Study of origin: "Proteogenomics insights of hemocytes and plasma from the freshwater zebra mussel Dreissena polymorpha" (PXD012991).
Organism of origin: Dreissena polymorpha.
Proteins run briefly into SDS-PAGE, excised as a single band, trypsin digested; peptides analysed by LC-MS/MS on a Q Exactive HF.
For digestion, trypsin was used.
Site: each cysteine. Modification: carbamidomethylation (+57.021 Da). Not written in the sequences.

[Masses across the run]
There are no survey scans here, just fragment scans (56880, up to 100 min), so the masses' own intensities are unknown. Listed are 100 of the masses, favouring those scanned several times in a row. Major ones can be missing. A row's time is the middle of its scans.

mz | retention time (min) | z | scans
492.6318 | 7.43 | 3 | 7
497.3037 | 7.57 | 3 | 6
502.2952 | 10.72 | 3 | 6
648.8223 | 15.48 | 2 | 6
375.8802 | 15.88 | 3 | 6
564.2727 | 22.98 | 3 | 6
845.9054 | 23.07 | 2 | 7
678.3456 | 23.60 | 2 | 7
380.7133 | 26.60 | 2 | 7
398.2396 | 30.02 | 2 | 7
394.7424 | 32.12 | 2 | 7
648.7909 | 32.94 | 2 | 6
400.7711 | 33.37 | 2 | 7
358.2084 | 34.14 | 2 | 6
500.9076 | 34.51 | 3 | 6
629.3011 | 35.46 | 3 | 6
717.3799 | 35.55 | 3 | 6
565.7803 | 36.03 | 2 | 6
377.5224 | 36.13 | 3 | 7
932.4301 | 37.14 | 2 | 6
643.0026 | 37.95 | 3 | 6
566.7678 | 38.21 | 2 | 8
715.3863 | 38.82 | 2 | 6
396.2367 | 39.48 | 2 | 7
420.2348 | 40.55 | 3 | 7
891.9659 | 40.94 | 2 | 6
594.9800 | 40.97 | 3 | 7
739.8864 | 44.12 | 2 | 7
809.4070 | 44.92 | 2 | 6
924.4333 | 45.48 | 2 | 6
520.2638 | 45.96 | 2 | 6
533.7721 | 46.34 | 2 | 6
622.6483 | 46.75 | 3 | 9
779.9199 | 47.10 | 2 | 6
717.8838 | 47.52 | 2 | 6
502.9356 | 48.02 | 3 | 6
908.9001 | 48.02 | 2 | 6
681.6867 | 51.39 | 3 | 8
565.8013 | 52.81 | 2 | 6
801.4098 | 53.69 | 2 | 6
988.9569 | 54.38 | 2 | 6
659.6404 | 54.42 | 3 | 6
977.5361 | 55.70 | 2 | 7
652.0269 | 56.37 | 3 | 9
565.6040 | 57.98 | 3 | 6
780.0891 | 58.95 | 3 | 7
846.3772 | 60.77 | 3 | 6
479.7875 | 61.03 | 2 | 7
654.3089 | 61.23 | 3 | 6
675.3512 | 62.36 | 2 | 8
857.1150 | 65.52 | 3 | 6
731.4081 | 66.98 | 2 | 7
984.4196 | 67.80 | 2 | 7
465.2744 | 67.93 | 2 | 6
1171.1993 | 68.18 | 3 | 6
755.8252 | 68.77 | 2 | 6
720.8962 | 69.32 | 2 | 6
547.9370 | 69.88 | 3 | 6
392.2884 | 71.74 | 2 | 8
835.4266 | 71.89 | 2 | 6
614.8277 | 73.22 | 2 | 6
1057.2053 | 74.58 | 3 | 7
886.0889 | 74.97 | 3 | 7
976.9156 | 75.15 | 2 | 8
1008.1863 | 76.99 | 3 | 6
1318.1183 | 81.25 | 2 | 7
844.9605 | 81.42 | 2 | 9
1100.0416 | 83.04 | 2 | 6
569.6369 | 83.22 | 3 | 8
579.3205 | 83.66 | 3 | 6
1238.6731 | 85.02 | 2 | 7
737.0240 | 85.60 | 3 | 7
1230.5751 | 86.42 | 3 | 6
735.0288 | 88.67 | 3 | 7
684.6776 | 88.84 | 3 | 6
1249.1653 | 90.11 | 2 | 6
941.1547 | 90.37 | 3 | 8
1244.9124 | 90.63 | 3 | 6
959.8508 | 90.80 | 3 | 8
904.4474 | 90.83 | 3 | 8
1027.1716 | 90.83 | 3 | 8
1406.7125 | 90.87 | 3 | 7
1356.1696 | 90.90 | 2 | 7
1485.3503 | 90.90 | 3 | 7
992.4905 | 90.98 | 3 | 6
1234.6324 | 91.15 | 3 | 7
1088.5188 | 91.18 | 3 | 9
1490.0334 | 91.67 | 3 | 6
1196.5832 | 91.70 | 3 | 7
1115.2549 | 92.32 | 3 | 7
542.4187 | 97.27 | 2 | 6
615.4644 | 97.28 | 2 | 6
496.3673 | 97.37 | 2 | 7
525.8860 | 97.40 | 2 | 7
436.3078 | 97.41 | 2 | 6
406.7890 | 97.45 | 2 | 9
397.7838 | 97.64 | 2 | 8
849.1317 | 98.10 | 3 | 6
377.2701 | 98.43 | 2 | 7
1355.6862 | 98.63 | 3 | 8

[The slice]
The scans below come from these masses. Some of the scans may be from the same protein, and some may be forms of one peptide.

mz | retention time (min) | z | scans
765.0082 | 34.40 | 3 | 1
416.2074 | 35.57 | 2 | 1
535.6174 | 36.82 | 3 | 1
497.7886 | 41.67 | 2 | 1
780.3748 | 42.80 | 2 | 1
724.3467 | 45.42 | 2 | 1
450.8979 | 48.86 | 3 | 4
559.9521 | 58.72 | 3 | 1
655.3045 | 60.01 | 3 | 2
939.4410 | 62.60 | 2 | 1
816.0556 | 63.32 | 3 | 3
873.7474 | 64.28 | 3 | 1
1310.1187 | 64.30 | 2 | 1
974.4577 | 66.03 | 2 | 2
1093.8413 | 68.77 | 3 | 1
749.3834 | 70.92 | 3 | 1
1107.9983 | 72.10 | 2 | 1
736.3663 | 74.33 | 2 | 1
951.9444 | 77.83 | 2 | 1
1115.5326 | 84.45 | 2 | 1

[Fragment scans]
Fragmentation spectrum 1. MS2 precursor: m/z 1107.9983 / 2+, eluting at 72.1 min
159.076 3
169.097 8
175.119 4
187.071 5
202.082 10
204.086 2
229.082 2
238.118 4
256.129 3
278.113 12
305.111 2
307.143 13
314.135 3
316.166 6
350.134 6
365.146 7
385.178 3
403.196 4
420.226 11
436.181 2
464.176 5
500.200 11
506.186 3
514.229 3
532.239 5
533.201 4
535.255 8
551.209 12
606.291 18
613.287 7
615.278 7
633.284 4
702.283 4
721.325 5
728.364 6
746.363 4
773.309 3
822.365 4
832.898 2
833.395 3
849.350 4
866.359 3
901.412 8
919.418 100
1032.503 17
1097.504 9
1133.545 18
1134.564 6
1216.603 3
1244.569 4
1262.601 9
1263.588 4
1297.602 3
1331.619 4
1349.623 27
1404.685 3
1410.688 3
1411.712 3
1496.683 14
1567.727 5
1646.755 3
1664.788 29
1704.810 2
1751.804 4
Hits:
* DAYNSPAFSETLPTDADLCK	near certain, 99%
Peak identities:
919.418	y8
1664.788	y15
1349.623	y12
606.291	y5
1133.545	y10
1032.503	y9
1496.683	y13
307.143	y2
278.113	YN internal
551.209	b5
420.226	y3
500.200	PTDAD internal
202.082	NS internal
1262.601	y11
535.255	y4
901.412	y8-H2O
169.097	PA internal
365.146	YNS internal
350.134	b3
316.166	PAF internal
721.325	y6
1567.727	y14
187.071	b2
464.176	b4
532.239	PAFSE internal
403.196	y3-NH3
849.350	b8-NH3
1751.804	y16
1244.569	y11-H2O
633.284	PAFSET internal
533.201	b5-H2O
702.283	b7-NH3
822.365	y7
1331.619	y12-H2O
238.118	SPA-H2O internal
866.359	b8
833.395	y15^2+ 13C
256.129	SPA internal
1646.755	y15-H2O
314.135	PTD internal
159.076	a2
832.898	y15^2+
436.181	a4

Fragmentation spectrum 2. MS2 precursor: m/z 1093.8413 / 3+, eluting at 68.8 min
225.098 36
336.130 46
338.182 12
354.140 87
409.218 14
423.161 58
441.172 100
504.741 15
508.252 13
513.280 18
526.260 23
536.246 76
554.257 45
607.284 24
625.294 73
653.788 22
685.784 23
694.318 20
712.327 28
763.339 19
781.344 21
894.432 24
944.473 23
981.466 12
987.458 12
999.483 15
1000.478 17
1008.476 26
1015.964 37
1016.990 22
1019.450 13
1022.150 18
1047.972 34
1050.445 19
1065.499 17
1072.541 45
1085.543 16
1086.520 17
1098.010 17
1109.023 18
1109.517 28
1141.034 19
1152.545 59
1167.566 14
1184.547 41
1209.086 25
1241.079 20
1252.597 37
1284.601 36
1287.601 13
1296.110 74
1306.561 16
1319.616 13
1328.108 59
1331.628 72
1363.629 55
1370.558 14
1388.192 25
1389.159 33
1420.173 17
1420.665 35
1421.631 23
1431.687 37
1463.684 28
Hits:
* SEHSLASSLSSVGPITVAADCSDRGFM(+15.99)YYR	very likely, 90%
Peak identities:
441.172	b4
354.140	b3
536.246	b5-H2O
1296.110	y24-CH4SO^2+
625.294	b6
1331.628	y25-CH4SO^2+
1328.108	y24^2+
1152.545	y21-CH4SO^2+
423.161	b4-H2O
1363.629	y25^2+
336.130	b3-H2O
554.257	b5
1184.547	y21^2+
1252.597	y23-CH4SO^2+
1431.687	y27-CH4SO^2+
225.098	HS internal
1284.601	y23^2+
1420.665	y26^2+ 13C
1047.972	y18^2+
1109.517	y20-CH4SO^2+ 13C
1463.684	y27^2+
712.327	b7
1008.476	y7
1209.086	y22-CH4SO^2+
894.432	b9-H2O
607.284	b6-H2O
944.473	y7-CH4SO
685.784	y10^2+
526.260	a5
653.788	y10-CH4SO^2+
781.344	b8-H2O
1241.079	y22^2+
694.318	b7-H2O
1141.034	y20^2+
1109.023	y20-CH4SO^2+
1086.520	b11
1420.173	y26^2+
1000.478	b10 13C
1306.561	y10-CH4SO
504.741	y7^2+
999.483	b10
1167.566	b12-H2O
409.218	HSLA internal
1370.558	y10
1319.616	y24-NH3^2+
1019.450	y17^2+
987.458	y17-CH4SO^2+
338.182	y2
981.466	b10-H2O

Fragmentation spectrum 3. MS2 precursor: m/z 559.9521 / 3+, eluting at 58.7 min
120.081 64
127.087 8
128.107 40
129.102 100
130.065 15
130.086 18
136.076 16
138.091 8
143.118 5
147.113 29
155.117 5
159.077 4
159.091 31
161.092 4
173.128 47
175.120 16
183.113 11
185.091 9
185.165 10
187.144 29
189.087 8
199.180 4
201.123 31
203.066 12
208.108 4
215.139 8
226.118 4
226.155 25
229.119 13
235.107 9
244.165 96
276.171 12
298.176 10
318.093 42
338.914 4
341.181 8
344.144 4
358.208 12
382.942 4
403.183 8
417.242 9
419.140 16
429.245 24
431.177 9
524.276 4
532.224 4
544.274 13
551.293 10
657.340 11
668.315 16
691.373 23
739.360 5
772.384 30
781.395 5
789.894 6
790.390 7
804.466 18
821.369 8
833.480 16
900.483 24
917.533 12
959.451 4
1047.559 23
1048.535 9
Hits:
* VTSDDLFKDIDANPK	near certain, 99%
Peak identities:
129.102	y1-H2O
244.165	y2
120.081	immonium F
173.128	a2
318.093	SDD internal
201.123	b2
772.384	y7
147.113	y1
226.155	y2-H2O
429.245	y4
900.483	y8
1047.559	y9
130.086	y1-NH3
419.140	TSDD internal
229.119	DL internal
544.274	y5
358.208	y3
203.066	SD internal
276.171	FK internal
183.113	b2-H2O
431.177	SDDL internal
189.087	TS internal
341.181	y3-NH3
403.183	b4
790.390	y14^2+ 13C
789.894	y14^2+
739.360	y13^2+
161.092	TS-CO internal
344.144	DDL internal
524.276	y9^2+

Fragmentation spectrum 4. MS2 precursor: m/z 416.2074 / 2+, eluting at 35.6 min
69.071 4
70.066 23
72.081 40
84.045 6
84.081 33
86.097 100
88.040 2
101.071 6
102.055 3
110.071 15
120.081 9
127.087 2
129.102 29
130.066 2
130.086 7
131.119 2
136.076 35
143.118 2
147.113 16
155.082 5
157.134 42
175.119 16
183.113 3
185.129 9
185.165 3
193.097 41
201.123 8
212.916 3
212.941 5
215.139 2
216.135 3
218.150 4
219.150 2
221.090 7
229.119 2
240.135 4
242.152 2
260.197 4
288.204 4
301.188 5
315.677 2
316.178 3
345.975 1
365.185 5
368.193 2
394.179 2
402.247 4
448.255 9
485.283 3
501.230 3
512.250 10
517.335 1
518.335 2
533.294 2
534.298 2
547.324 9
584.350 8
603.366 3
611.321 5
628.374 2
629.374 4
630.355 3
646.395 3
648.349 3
Hits:
* GYVFM(+15.99)AK	likely, 80%
Peak identities:
193.097	a2
72.081	immonium V
136.076	immonium Y
84.081	immonium K-NH3
129.102	y1-H2O
147.113	y1
512.250	y4
448.255	y4-CH4SO
547.324	y5-CH4SO
120.081	immonium F
201.123	y2-NH3
130.086	y1-NH3
221.090	b2
365.185	y3
301.188	y3-CH4SO
611.321	y5
218.150	y2
394.179	VFM(+15.99) internal

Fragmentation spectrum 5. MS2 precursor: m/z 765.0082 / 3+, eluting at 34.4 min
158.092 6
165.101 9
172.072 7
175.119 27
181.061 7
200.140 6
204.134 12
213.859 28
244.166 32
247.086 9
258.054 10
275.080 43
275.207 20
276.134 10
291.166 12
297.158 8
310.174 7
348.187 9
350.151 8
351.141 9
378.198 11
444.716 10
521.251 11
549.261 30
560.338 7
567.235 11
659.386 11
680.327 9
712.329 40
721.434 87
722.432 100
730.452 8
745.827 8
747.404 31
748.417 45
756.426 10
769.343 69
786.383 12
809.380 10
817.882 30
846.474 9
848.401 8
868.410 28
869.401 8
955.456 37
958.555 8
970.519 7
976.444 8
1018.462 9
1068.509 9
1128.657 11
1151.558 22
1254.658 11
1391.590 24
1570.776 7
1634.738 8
Hits:
* NCNGNVPNHAM(+15.99)LSVGYGNSSGK	very likely, 90%
Peak identities:
769.343	y8
275.080	b2
712.329	y7
955.456	y10
817.882	y16^2+
549.261	y6
868.410	y9
291.166	y3
204.134	y2
378.198	y4
567.235	PNHAM(+15.99) internal
809.380	y16-NH3^2+
258.054	b2-NH3
247.086	a2
1634.738	y16
Likely also present: KANSGLIDAVGEVKK/2 at m/z 764.94, with b2 200.140, y2 275.207, y5 560.338, y9 958.555, y11 1128.657, b13 1254.658

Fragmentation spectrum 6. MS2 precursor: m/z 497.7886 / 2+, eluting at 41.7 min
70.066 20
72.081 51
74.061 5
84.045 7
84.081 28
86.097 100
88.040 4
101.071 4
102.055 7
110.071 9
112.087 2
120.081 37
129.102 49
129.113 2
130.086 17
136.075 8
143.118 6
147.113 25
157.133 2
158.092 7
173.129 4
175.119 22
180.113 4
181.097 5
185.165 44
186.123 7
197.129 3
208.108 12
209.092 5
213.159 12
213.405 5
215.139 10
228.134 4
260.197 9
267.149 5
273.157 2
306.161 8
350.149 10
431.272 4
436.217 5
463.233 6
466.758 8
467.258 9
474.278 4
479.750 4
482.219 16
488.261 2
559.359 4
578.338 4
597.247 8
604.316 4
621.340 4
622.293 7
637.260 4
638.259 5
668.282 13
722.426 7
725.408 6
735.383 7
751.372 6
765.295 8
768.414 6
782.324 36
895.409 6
Hits:
* SGKYWIIK	likely, 65%
Peak identities:
86.097	immonium L/I
129.102	y1-H2O
84.081	immonium K-NH3
147.113	y1
130.086	y1-NH3
260.197	y2
136.075	immonium Y
735.383	b6
722.426	y5
622.293	b5
463.233	YWI internal
436.217	b4
559.359	y4
273.157	b3

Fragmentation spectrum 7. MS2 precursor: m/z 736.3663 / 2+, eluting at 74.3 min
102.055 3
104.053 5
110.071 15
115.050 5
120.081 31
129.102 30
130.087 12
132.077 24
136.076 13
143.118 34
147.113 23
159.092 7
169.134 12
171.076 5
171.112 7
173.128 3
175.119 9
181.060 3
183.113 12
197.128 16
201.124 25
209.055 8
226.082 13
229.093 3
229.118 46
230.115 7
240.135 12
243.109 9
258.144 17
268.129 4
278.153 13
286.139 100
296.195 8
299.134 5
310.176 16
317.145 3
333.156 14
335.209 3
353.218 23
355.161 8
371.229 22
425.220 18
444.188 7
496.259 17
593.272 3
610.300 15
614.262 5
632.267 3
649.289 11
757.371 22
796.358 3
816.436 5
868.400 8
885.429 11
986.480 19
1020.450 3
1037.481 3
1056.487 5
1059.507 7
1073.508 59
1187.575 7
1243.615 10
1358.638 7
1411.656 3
Hits:
* IDGISTQFNAFMK	near certain, 99%
Peak identities:
286.139	b3
1073.508	y9
229.118	b2
143.118	GI-CO internal
120.081	immonium F
129.102	y1-H2O
201.124	a2
147.113	y1
757.371	y6
986.480	y8
425.220	y3
258.144	a3
496.259	y4
610.300	y5
333.156	FNA internal
278.153	y2
130.087	y1-NH3
885.429	y7
1243.615	y11
868.400	y7-NH3
171.112	GI internal
1358.638	y12
230.115	TQ internal
1056.487	y9-NH3
299.134	STQ-H2O internal
104.053	immonium M
268.129	b3-H2O
593.272	y5-NH3
317.145	STQ internal

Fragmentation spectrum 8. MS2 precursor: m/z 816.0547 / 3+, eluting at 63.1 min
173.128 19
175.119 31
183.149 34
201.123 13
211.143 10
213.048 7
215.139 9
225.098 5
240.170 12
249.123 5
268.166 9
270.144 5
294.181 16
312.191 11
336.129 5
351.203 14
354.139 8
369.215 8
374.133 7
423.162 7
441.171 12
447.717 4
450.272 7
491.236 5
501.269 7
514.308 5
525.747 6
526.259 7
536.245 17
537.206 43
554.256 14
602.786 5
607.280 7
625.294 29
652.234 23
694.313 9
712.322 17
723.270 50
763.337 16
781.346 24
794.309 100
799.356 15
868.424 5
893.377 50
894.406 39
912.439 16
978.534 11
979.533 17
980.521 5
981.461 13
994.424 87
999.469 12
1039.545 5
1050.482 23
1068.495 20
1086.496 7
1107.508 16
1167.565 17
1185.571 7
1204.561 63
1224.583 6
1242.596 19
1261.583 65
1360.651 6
Compared with scan 2, this peptide measures about 833.36 Da lighter. The peaks in common include that scan's b3, b4, b5, b6, b7, b10 and b11. Shifted by that mass: that scan's y7 to 175.119 (y1 here), y10 to 537.206 (y4 here).
Hits:
* SEHSLASSLSSVGPITVAADCSDR	near certain, 99%
Peak identities:
794.309	y7
994.424	y9
1261.583	y12
1204.561	y11
893.377	y8
723.270	y6
537.206	y4
183.149	PI-CO internal
175.119	y1
625.294	b6
781.346	b8-H2O
652.234	y5
1068.495	b11-H2O
1242.596	b13
173.128	SL-CO internal
536.245	b5-H2O
1167.565	b12-H2O
712.322	b7
294.181	PIT-H2O internal
912.439	b9
1107.508	y10
799.356	b8
554.256	b5
981.461	b10-H2O
201.123	SL internal
999.469	b10
441.171	b4
312.191	PIT internal
211.143	PI internal
694.313	b7-H2O
268.166	GPI internal
215.139	IT internal
354.139	b3
369.215	GPIT internal
1185.571	b12
1086.496	b11
526.259	a5
423.162	b4-H2O
607.280	b6-H2O
1224.583	b13-H2O
1360.651	y13
602.786	y11^2+
336.129	b3-H2O
225.098	HS internal
491.236	b10-H2O^2+
447.717	b9-H2O^2+

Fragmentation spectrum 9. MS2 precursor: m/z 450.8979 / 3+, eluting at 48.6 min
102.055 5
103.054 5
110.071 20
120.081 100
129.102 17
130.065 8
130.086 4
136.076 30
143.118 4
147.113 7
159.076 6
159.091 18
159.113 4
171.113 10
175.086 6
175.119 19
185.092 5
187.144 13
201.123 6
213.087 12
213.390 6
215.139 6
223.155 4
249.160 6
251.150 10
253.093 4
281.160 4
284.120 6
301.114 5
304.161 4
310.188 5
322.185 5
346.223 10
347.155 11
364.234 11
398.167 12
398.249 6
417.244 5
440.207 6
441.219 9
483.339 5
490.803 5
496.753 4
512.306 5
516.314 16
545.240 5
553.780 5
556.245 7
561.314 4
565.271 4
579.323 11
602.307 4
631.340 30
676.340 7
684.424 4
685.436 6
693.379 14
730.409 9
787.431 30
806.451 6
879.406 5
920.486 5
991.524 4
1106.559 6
Hits:
* FPDANLNEFRK	near certain, 99%
Peak identities:
120.081	immonium F
129.102	y1-H2O
693.379	y5
398.167	PDAN internal
579.323	y4
147.113	y1
676.340	y5-NH3
806.451	y6
1106.559	y9
553.780	y9^2+
920.486	y7
301.114	DAN internal
102.055	immonium E
545.240	b5
991.524	y8
561.314	y4-H2O
130.086	y1-NH3
281.160	y4-H2O^2+
602.307	y10^2+

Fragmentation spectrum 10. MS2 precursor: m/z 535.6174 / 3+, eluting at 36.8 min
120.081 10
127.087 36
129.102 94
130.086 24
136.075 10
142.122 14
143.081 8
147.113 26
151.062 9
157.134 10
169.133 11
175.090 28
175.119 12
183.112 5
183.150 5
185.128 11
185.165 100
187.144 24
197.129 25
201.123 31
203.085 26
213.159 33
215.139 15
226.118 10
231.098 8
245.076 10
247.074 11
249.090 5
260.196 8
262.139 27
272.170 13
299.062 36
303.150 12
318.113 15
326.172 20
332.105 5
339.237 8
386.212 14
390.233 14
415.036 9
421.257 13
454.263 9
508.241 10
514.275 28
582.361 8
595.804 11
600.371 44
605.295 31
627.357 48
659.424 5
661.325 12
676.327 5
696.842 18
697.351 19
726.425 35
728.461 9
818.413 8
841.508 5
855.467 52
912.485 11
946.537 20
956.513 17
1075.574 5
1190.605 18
Hits:
* VLAMDESMKPIKDK	near certain, 99%
Peak identities:
185.165	a2
129.102	y1-H2O
600.371	y5
213.159	b2
262.139	y2
147.113	y1
130.086	y1-NH3
946.537	y8
1190.605	y10
696.842	y12^2+
318.113	AMD internal
390.233	y3
421.257	y7-H2O^2+
661.325	y11^2+
595.804	y10^2+
454.263	PIKD internal
728.461	y6
582.361	y5-H2O
339.237	KPI internal
1075.574	y9
332.105	DES internal

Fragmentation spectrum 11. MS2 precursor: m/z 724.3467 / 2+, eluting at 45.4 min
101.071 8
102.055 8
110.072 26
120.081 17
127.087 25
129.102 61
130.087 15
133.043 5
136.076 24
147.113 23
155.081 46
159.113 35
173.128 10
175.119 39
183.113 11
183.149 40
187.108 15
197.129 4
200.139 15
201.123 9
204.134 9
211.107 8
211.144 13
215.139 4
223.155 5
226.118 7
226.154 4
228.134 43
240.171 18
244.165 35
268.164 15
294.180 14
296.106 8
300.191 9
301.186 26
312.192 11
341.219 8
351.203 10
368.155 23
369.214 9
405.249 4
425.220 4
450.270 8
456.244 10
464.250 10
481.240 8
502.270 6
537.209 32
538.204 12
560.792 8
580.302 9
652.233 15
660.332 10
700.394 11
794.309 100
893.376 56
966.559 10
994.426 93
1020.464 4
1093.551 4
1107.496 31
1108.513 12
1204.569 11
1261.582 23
Relative to scan 8, this peptide measures about 998.46 Da lighter. Recurring here: that scan's y1, y4, y5, y7, y8, y9, y11 and y12. Shifted by that mass: scan 8's b12 to 187.108 (b2 here).
Hits:
* SVGPITVAADCSDR	near certain, 99%
Peak identities:
794.309	y7
994.426	y9
893.376	y8
175.119	y1
159.113	a2
537.209	y4
1261.582	y12
268.164	GPI internal
187.108	b2
652.233	y5
294.180	PIT-H2O internal
1204.569	y11
312.192	PIT internal
369.214	GPIT internal
226.118	b3-H2O
133.043	immonium C(cam)

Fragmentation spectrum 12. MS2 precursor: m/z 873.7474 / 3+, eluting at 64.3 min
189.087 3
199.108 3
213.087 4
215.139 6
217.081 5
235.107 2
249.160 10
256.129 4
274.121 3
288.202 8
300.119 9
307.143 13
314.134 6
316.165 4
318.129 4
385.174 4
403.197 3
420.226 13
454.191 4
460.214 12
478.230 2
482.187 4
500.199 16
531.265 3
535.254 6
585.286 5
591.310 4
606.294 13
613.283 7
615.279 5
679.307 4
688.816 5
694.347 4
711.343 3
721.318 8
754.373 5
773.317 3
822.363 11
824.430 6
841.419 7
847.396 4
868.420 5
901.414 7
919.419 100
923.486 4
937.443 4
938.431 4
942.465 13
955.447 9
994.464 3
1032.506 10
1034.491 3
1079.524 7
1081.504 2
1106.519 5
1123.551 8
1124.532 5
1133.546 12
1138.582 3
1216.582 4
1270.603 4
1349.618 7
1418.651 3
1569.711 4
Relative to scan 1, this peptide measures about 404.24 Da heavier. The peaks in common include scan 1's y4, y5, y6, y7, y8, y9, y10 and y12. Shifted by that mass: that scan's b2 to 591.310 (b5 here), b3 to 754.373 (b6 here), b4 to 868.420 (b7 here), b5 to 955.447 (b8 here), b8 to 1270.603 (b11 here).
Hits:
* YLKDAYNSPAFSETLPTDADLCK	near certain, 99%
Peak identities:
919.419	y8
500.199	PTDAD internal
307.143	y2
420.226	y3
606.294	y5
460.214	y8^2+
1133.546	y10
822.363	y7
1032.506	y9
249.160	a2
955.447	b8
300.119	SET-H2O internal
721.318	y6
1123.551	b10
613.283	PTDADL internal
901.414	y8-H2O
1349.618	y12
314.134	PTD internal
535.254	y4
215.139	TL internal
754.373	b6
1106.519	b10-NH3
868.420	b7
217.081	SE internal
1270.603	b11
938.431	b8-NH3
318.129	SET internal
256.129	SPA internal
385.174	PTDA internal
937.443	b8-H2O
316.165	PAF internal
591.310	b5
1569.711	b14-H2O
274.121	LC internal
403.197	y3-NH3
1034.491	b9-H2O
199.108	PT internal
189.087	SE-CO internal
235.107	AY internal
478.230	b8^2+

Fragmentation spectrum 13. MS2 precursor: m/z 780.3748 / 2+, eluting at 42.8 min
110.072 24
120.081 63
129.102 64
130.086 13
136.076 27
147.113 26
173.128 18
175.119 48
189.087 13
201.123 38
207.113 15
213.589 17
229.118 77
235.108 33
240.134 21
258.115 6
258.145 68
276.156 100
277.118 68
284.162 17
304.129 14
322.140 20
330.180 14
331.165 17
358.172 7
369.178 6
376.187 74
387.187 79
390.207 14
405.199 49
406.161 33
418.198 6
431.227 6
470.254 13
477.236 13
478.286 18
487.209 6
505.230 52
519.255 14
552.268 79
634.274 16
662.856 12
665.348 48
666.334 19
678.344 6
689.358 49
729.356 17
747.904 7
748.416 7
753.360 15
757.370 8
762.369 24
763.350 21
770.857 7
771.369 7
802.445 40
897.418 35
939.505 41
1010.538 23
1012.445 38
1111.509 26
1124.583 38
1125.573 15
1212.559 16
Hits:
* FSLTVDGSSPEQHR	near certain, 99%
Peak identities:
120.081	immonium F
175.119	y1
1012.445	y9
897.418	y8
235.108	b2
1111.509	y10
110.072	immonium H
666.334	y5
1212.559	y11
207.113	a2
753.360	y6
330.180	b3-H2O
771.369	prec-H2O^2+
431.227	b4-H2O

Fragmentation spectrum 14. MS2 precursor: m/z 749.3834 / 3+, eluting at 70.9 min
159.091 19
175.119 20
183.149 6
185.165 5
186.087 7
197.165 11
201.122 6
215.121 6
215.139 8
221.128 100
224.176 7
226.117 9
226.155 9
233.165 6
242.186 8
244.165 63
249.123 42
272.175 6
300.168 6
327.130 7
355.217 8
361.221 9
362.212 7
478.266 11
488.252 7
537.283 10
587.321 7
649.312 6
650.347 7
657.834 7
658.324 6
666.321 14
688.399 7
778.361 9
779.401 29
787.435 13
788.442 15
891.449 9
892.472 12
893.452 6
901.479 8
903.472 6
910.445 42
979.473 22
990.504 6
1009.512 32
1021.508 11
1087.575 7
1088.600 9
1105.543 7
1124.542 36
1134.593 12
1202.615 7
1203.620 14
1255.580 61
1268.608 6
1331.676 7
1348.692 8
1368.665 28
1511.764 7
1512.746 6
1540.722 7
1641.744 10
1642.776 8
Hits:
* TFITSGQYDVIEIEKYDPK	very likely, 90%
Peak identities:
221.128	a2
244.165	y2
249.123	b2
779.401	y6
1134.593	y9
892.472	y7
1021.508	y8
226.155	y2-H2O
1348.692	y11
1511.764	y12
362.212	b3
1331.676	y11-NH3
650.347	y5
990.504	y17-H2O^2+

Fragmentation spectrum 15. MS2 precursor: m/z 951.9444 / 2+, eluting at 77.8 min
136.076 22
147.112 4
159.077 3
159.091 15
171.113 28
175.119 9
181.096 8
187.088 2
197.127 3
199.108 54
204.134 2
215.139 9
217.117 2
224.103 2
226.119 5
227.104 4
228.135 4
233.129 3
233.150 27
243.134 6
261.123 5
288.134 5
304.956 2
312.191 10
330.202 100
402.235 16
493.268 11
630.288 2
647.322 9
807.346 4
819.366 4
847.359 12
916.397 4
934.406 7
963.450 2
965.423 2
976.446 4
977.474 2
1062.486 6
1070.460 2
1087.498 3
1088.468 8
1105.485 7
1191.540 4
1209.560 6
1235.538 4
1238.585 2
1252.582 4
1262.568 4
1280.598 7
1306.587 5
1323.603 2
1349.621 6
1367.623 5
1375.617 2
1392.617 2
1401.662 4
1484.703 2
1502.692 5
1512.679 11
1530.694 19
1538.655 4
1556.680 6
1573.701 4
Hits:
* DKGDTCGLSK(+43.01)FASYPTL	very likely, 90%
Peak identities:
330.202	y3
199.108	PT internal
171.113	GL internal
233.150	y2
136.076	immonium Y
847.359	b8
493.268	y4
312.191	y3-H2O
215.139	y2-H2O
181.096	PT-H2O internal
1088.468	b10-NH3
934.406	b9
1105.485	b10
1556.680	b14-NH3
261.123	YP internal
1306.587	b12-NH3
226.119	b2-H2O
1573.701	b14
819.366	a8
916.397	b9-H2O
1252.582	b11
227.104	b2-NH3
1235.538	b11-NH3
1087.498	b10-H2O
233.129	YP-CO internal
159.077	AS internal
1323.603	b12
1392.617	b13-H2O

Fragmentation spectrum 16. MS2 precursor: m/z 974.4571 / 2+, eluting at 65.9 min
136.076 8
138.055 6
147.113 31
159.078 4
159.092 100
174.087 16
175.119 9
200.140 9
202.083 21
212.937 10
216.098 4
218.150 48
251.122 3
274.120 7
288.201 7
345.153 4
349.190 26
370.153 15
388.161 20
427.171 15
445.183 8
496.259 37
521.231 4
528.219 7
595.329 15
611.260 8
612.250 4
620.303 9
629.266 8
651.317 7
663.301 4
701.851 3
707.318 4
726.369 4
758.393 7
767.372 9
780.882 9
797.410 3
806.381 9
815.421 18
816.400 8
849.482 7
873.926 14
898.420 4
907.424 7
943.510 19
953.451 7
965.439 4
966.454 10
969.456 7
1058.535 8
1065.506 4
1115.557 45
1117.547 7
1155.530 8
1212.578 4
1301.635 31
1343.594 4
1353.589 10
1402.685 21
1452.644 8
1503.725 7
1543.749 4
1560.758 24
Hits:
* NSWGTTWGDKGYVFMAK	near certain, 99%
Peak identities:
159.092	immonium W
218.150	y2
1115.557	y10
496.259	y4
1301.635	y11
147.113	y1
349.190	y3
1560.758	y14
202.083	b2
1402.685	y12
388.161	b3
943.510	y8
815.421	y7
174.087	a2
595.329	y5
427.171	b4-H2O
370.153	b3-H2O
873.926	y15^2+
1353.589	b12
780.882	y14^2+
200.140	y2-H2O
136.076	immonium Y
1058.535	y9
1452.644	b13
629.266	b6-H2O
445.183	b4
1503.725	y13
528.219	b5-H2O
274.120	SW internal
651.317	y11^2+
758.393	y6
159.078	GT internal
345.153	WGT internal
701.851	y12^2+

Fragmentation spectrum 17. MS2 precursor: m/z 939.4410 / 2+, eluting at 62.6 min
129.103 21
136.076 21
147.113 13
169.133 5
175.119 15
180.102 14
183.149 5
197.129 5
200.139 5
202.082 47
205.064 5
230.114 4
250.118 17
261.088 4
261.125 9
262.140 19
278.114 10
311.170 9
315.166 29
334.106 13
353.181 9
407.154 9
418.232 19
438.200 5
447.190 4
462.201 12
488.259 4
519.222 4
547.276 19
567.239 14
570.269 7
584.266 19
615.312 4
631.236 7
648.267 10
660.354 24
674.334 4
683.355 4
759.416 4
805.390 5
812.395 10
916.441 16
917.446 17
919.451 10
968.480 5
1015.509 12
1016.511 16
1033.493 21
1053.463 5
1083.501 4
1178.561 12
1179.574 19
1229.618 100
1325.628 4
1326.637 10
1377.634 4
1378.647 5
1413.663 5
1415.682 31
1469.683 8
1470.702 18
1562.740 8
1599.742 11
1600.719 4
Hits:
* SNLM(+15.99)GEPVNCVLEGVDK with an M+1 precursor	very likely, 90%
Peak identities:
1229.618	y11
202.082	b2
1415.682	y13
315.166	b3
660.354	y6
1033.493	y9
129.103	y1-H2O
262.140	y2
547.276	y5
584.266	b6-CH4SO
418.232	y4
147.113	y1
334.106	M(+15.99)GE internal
462.201	b4
919.451	y8
648.267	b6
311.170	PVN internal
261.125	LM(+15.99) internal
631.236	b6-NH3
570.269	PVNCV internal
169.133	PV-CO internal
205.064	M(+15.99)G internal
197.129	PV internal
519.222	b5
759.416	y7
615.312	y11^2+
683.355	PVNCVL internal
447.190	LM(+15.99)GE internal

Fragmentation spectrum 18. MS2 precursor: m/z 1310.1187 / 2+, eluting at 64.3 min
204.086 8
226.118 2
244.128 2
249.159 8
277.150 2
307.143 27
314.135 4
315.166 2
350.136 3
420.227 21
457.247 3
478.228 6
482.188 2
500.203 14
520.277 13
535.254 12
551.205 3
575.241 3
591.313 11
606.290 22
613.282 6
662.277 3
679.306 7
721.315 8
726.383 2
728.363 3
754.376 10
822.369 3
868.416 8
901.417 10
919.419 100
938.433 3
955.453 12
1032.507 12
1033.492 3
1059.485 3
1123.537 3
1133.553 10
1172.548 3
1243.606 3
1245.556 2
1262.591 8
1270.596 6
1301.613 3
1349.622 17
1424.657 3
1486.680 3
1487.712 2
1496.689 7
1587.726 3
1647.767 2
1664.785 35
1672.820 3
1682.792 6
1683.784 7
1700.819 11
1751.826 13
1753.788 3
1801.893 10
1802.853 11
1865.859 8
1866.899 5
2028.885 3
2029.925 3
Same neutral mass as scan 12, at another charge and at about the same time. The peaks in common include scan 12's y4, y5, y6, y7, y8, y9, y10 and y12.
Hits:
* YLKDAYNSPAFSETLPTDADLCK	near certain, 99%
Peak identities:
919.419	y8
1664.785	y15
307.143	y2
606.290	y5
420.227	y3
1349.622	y12
1751.826	y16
520.277	b4
535.254	y4
1032.507	y9
955.453	b8
1700.819	b15
591.313	b5
1133.553	y10
754.376	b6
901.417	y8-H2O
868.416	b7
1865.859	y17
249.159	a2
721.315	y6
1262.591	y11
1683.784	b15-NH3
1496.689	y13
613.282	PTDADL internal
478.228	KDAY internal
1270.596	b11
1682.792	b15-H2O
314.135	PTD internal
1301.613	prec-NH3^2+
350.136	DAY internal
1587.726	b14
822.369	y7
1486.680	b13
938.433	b8-NH3
1123.537	b10
1672.820	a15
315.166	KDA internal
277.150	b2
1245.556	y11-NH3
244.128	KD internal
1647.767	y15-NH3
726.383	a6

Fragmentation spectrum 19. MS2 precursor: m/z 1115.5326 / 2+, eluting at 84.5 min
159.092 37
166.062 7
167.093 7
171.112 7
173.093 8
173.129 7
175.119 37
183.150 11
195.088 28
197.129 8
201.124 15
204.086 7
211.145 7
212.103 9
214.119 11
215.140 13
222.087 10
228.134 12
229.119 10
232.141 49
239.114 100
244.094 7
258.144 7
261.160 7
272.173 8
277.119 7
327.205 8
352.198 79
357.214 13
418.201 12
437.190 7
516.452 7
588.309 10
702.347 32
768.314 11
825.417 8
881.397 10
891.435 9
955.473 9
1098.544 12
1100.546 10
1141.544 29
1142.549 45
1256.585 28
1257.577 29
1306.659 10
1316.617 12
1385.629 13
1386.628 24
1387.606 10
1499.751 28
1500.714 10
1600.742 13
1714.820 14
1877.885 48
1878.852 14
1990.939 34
Hits:
* THLYNTLEDFLLNCFDGR with an M+2 precursor	very likely, 95%
Peak identities:
239.114	b2
352.198	b3
232.141	y2
1142.549	y9 13C
175.119	y1
1141.544	y9
1256.585	y10
1386.628	y11 13C
1385.629	y11
768.314	y6
881.397	y7
825.417	b7-H2O

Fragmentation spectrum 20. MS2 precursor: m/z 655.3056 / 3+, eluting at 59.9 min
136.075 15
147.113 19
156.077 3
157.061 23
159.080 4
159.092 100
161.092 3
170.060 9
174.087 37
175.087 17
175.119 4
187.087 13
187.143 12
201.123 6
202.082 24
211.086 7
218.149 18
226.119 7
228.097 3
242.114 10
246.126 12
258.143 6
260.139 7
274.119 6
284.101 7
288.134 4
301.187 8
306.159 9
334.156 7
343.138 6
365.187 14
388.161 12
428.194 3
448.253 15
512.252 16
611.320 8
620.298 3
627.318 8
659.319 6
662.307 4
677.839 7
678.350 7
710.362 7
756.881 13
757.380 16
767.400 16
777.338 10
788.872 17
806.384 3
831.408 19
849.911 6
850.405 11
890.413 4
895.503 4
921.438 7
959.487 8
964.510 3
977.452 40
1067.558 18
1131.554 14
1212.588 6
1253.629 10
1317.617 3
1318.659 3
Against scan 16, the neutral mass is about 16.00 Da heavier. The peaks in common include scan 16's b2, b3, y1 and y2. Shifted by that mass: scan 16's y3 to 365.187, y4 to 512.252, y5 to 611.320, y7 to 831.408, y8 to 959.487.
Hits:
* NSWGTTWGDKGYVFM(+15.99)AK	likely, 80%
* NSWGTTWGDKGYVYMAK	long shot, 20%
More than one peptide fits the precursor and some of the fragments.
Peak identities for the first candidate:
159.092	immonium W
174.087	a2
202.082	b2
147.113	y1
831.408	y7
218.149	y2
788.872	y14^2+
757.380	y14-CH4SO^2+ 13C
512.252	y4
448.253	y4-CH4SO
136.075	immonium Y
1131.554	y10
365.187	y3
756.881	y14-CH4SO^2+
388.161	b3
1253.629	y11-CH4SO
306.159	y5^2+
301.187	y3-CH4SO
959.487	y8
611.320	y5
627.318	y11-CH4SO^2+
260.139	TW-CO internal
659.319	y11^2+
274.119	SW internal
201.123	y2-NH3
895.503	y8-CH4SO
288.134	TW internal
1317.617	y11

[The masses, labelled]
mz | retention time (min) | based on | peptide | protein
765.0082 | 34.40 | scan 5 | NCNGNVPNHAM(+15.99)LSVGYGNSSGK | Peptidase C1A papain C-terminal domain-containing protein (A0A9D4FH91)
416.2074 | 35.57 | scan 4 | GYVFM(+15.99)AK (uncertain) | Peptidase C1A papain C-terminal domain-containing protein (A0A9D4FH91), if the peptide is right
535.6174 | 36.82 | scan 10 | VLAMDESMKPIKDK | Complement component C3 (A0A9D4H4B5)
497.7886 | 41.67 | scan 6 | SGKYWIIK (uncertain) | Peptidase C1A papain C-terminal domain-containing protein (A0A9D4FH91), if the peptide is right
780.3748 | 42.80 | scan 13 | FSLTVDGSSPEQHR | Complement component C3 (A0A9D4H4B5)
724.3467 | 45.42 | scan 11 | SVGPITVAADCSDR | Peptidase C1A papain C-terminal domain-containing protein (A0A9D4FH91)
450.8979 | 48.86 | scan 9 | FPDANLNEFRK | Chloride intracellular channel (A0A9D4D3I0)
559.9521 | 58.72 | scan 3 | VTSDDLFKDIDANPK | Complement component C3 (A0A9D4H4B5)
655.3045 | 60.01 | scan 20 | NSWGTTWGDKGYVFM(+15.99)AK (uncertain) | Peptidase C1A papain C-terminal domain-containing protein (A0A9D4FH91), if the peptide is right
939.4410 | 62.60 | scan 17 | SNLM(+15.99)GEPVNCVLEGVDK with an M+1 precursor | Alpha-2-macroglobulin domain-containing protein (A0A9D4DPQ8)
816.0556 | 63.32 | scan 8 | SEHSLASSLSSVGPITVAADCSDR | Peptidase C1A papain C-terminal domain-containing protein (A0A9D4FH91)
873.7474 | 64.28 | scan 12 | YLKDAYNSPAFSETLPTDADLCK | Chloride intracellular channel (A0A9D4D3I0)
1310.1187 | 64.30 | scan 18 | YLKDAYNSPAFSETLPTDADLCK | Chloride intracellular channel (A0A9D4D3I0)
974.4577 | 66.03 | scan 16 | NSWGTTWGDKGYVFMAK | Peptidase C1A papain C-terminal domain-containing protein (A0A9D4FH91)
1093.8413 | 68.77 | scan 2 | SEHSLASSLSSVGPITVAADCSDRGFM(+15.99)YYR | Peptidase C1A papain C-terminal domain-containing protein (A0A9D4FH91)
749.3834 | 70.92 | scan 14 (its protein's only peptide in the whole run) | TFITSGQYDVIEIEKYDPK | Uncharacterized protein (A0A9D4C7M1) (rests on one peptide)
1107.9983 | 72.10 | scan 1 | DAYNSPAFSETLPTDADLCK | Chloride intracellular channel (A0A9D4D3I0)
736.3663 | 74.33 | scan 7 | IDGISTQFNAFMK | Chloride intracellular channel (A0A9D4D3I0)
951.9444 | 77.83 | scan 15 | DKGDTCGLSK(+43.01)FASYPTL | Peptidase C1A papain C-terminal domain-containing protein (A0A9D4FH91)
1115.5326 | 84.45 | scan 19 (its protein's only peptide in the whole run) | THLYNTLEDFLLNCFDGR with an M+2 precursor | Uncharacterized protein (A0A9D4C7M1) (rests on one peptide)

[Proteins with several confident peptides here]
- Scans 1, 7, 9, 12 and 18: 4 peptides of Chloride intracellular channel (DPMN_043868, A0A9D4D3I0). These scans cover residues 140-152, 220-242 and 248-258 of its 303 residues.
- Scans 2, 5, 8, 11, 15 and 16: 6 peptides of Peptidase C1A papain C-terminal domain-containing protein (DPMN_152317, A0A9D4FH91). These scans cover residues 49-78, 86-107 and 113-146 of its 146 residues. Scans 4, 6 and 20 may belong here too.
- Scans 3, 10 and 13: 3 peptides of Complement component C3 (DPMN_128616, A0A9D4H4B5). These scans cover residues 81-95, 146-159 and 386-399 of its 1083 residues.
- Scans 14 and 19: 2 peptides of Uncharacterized protein (DPMN_061774, A0A9D4C7M1). These scans cover residues 433-451 and 792-809 of its 833 residues.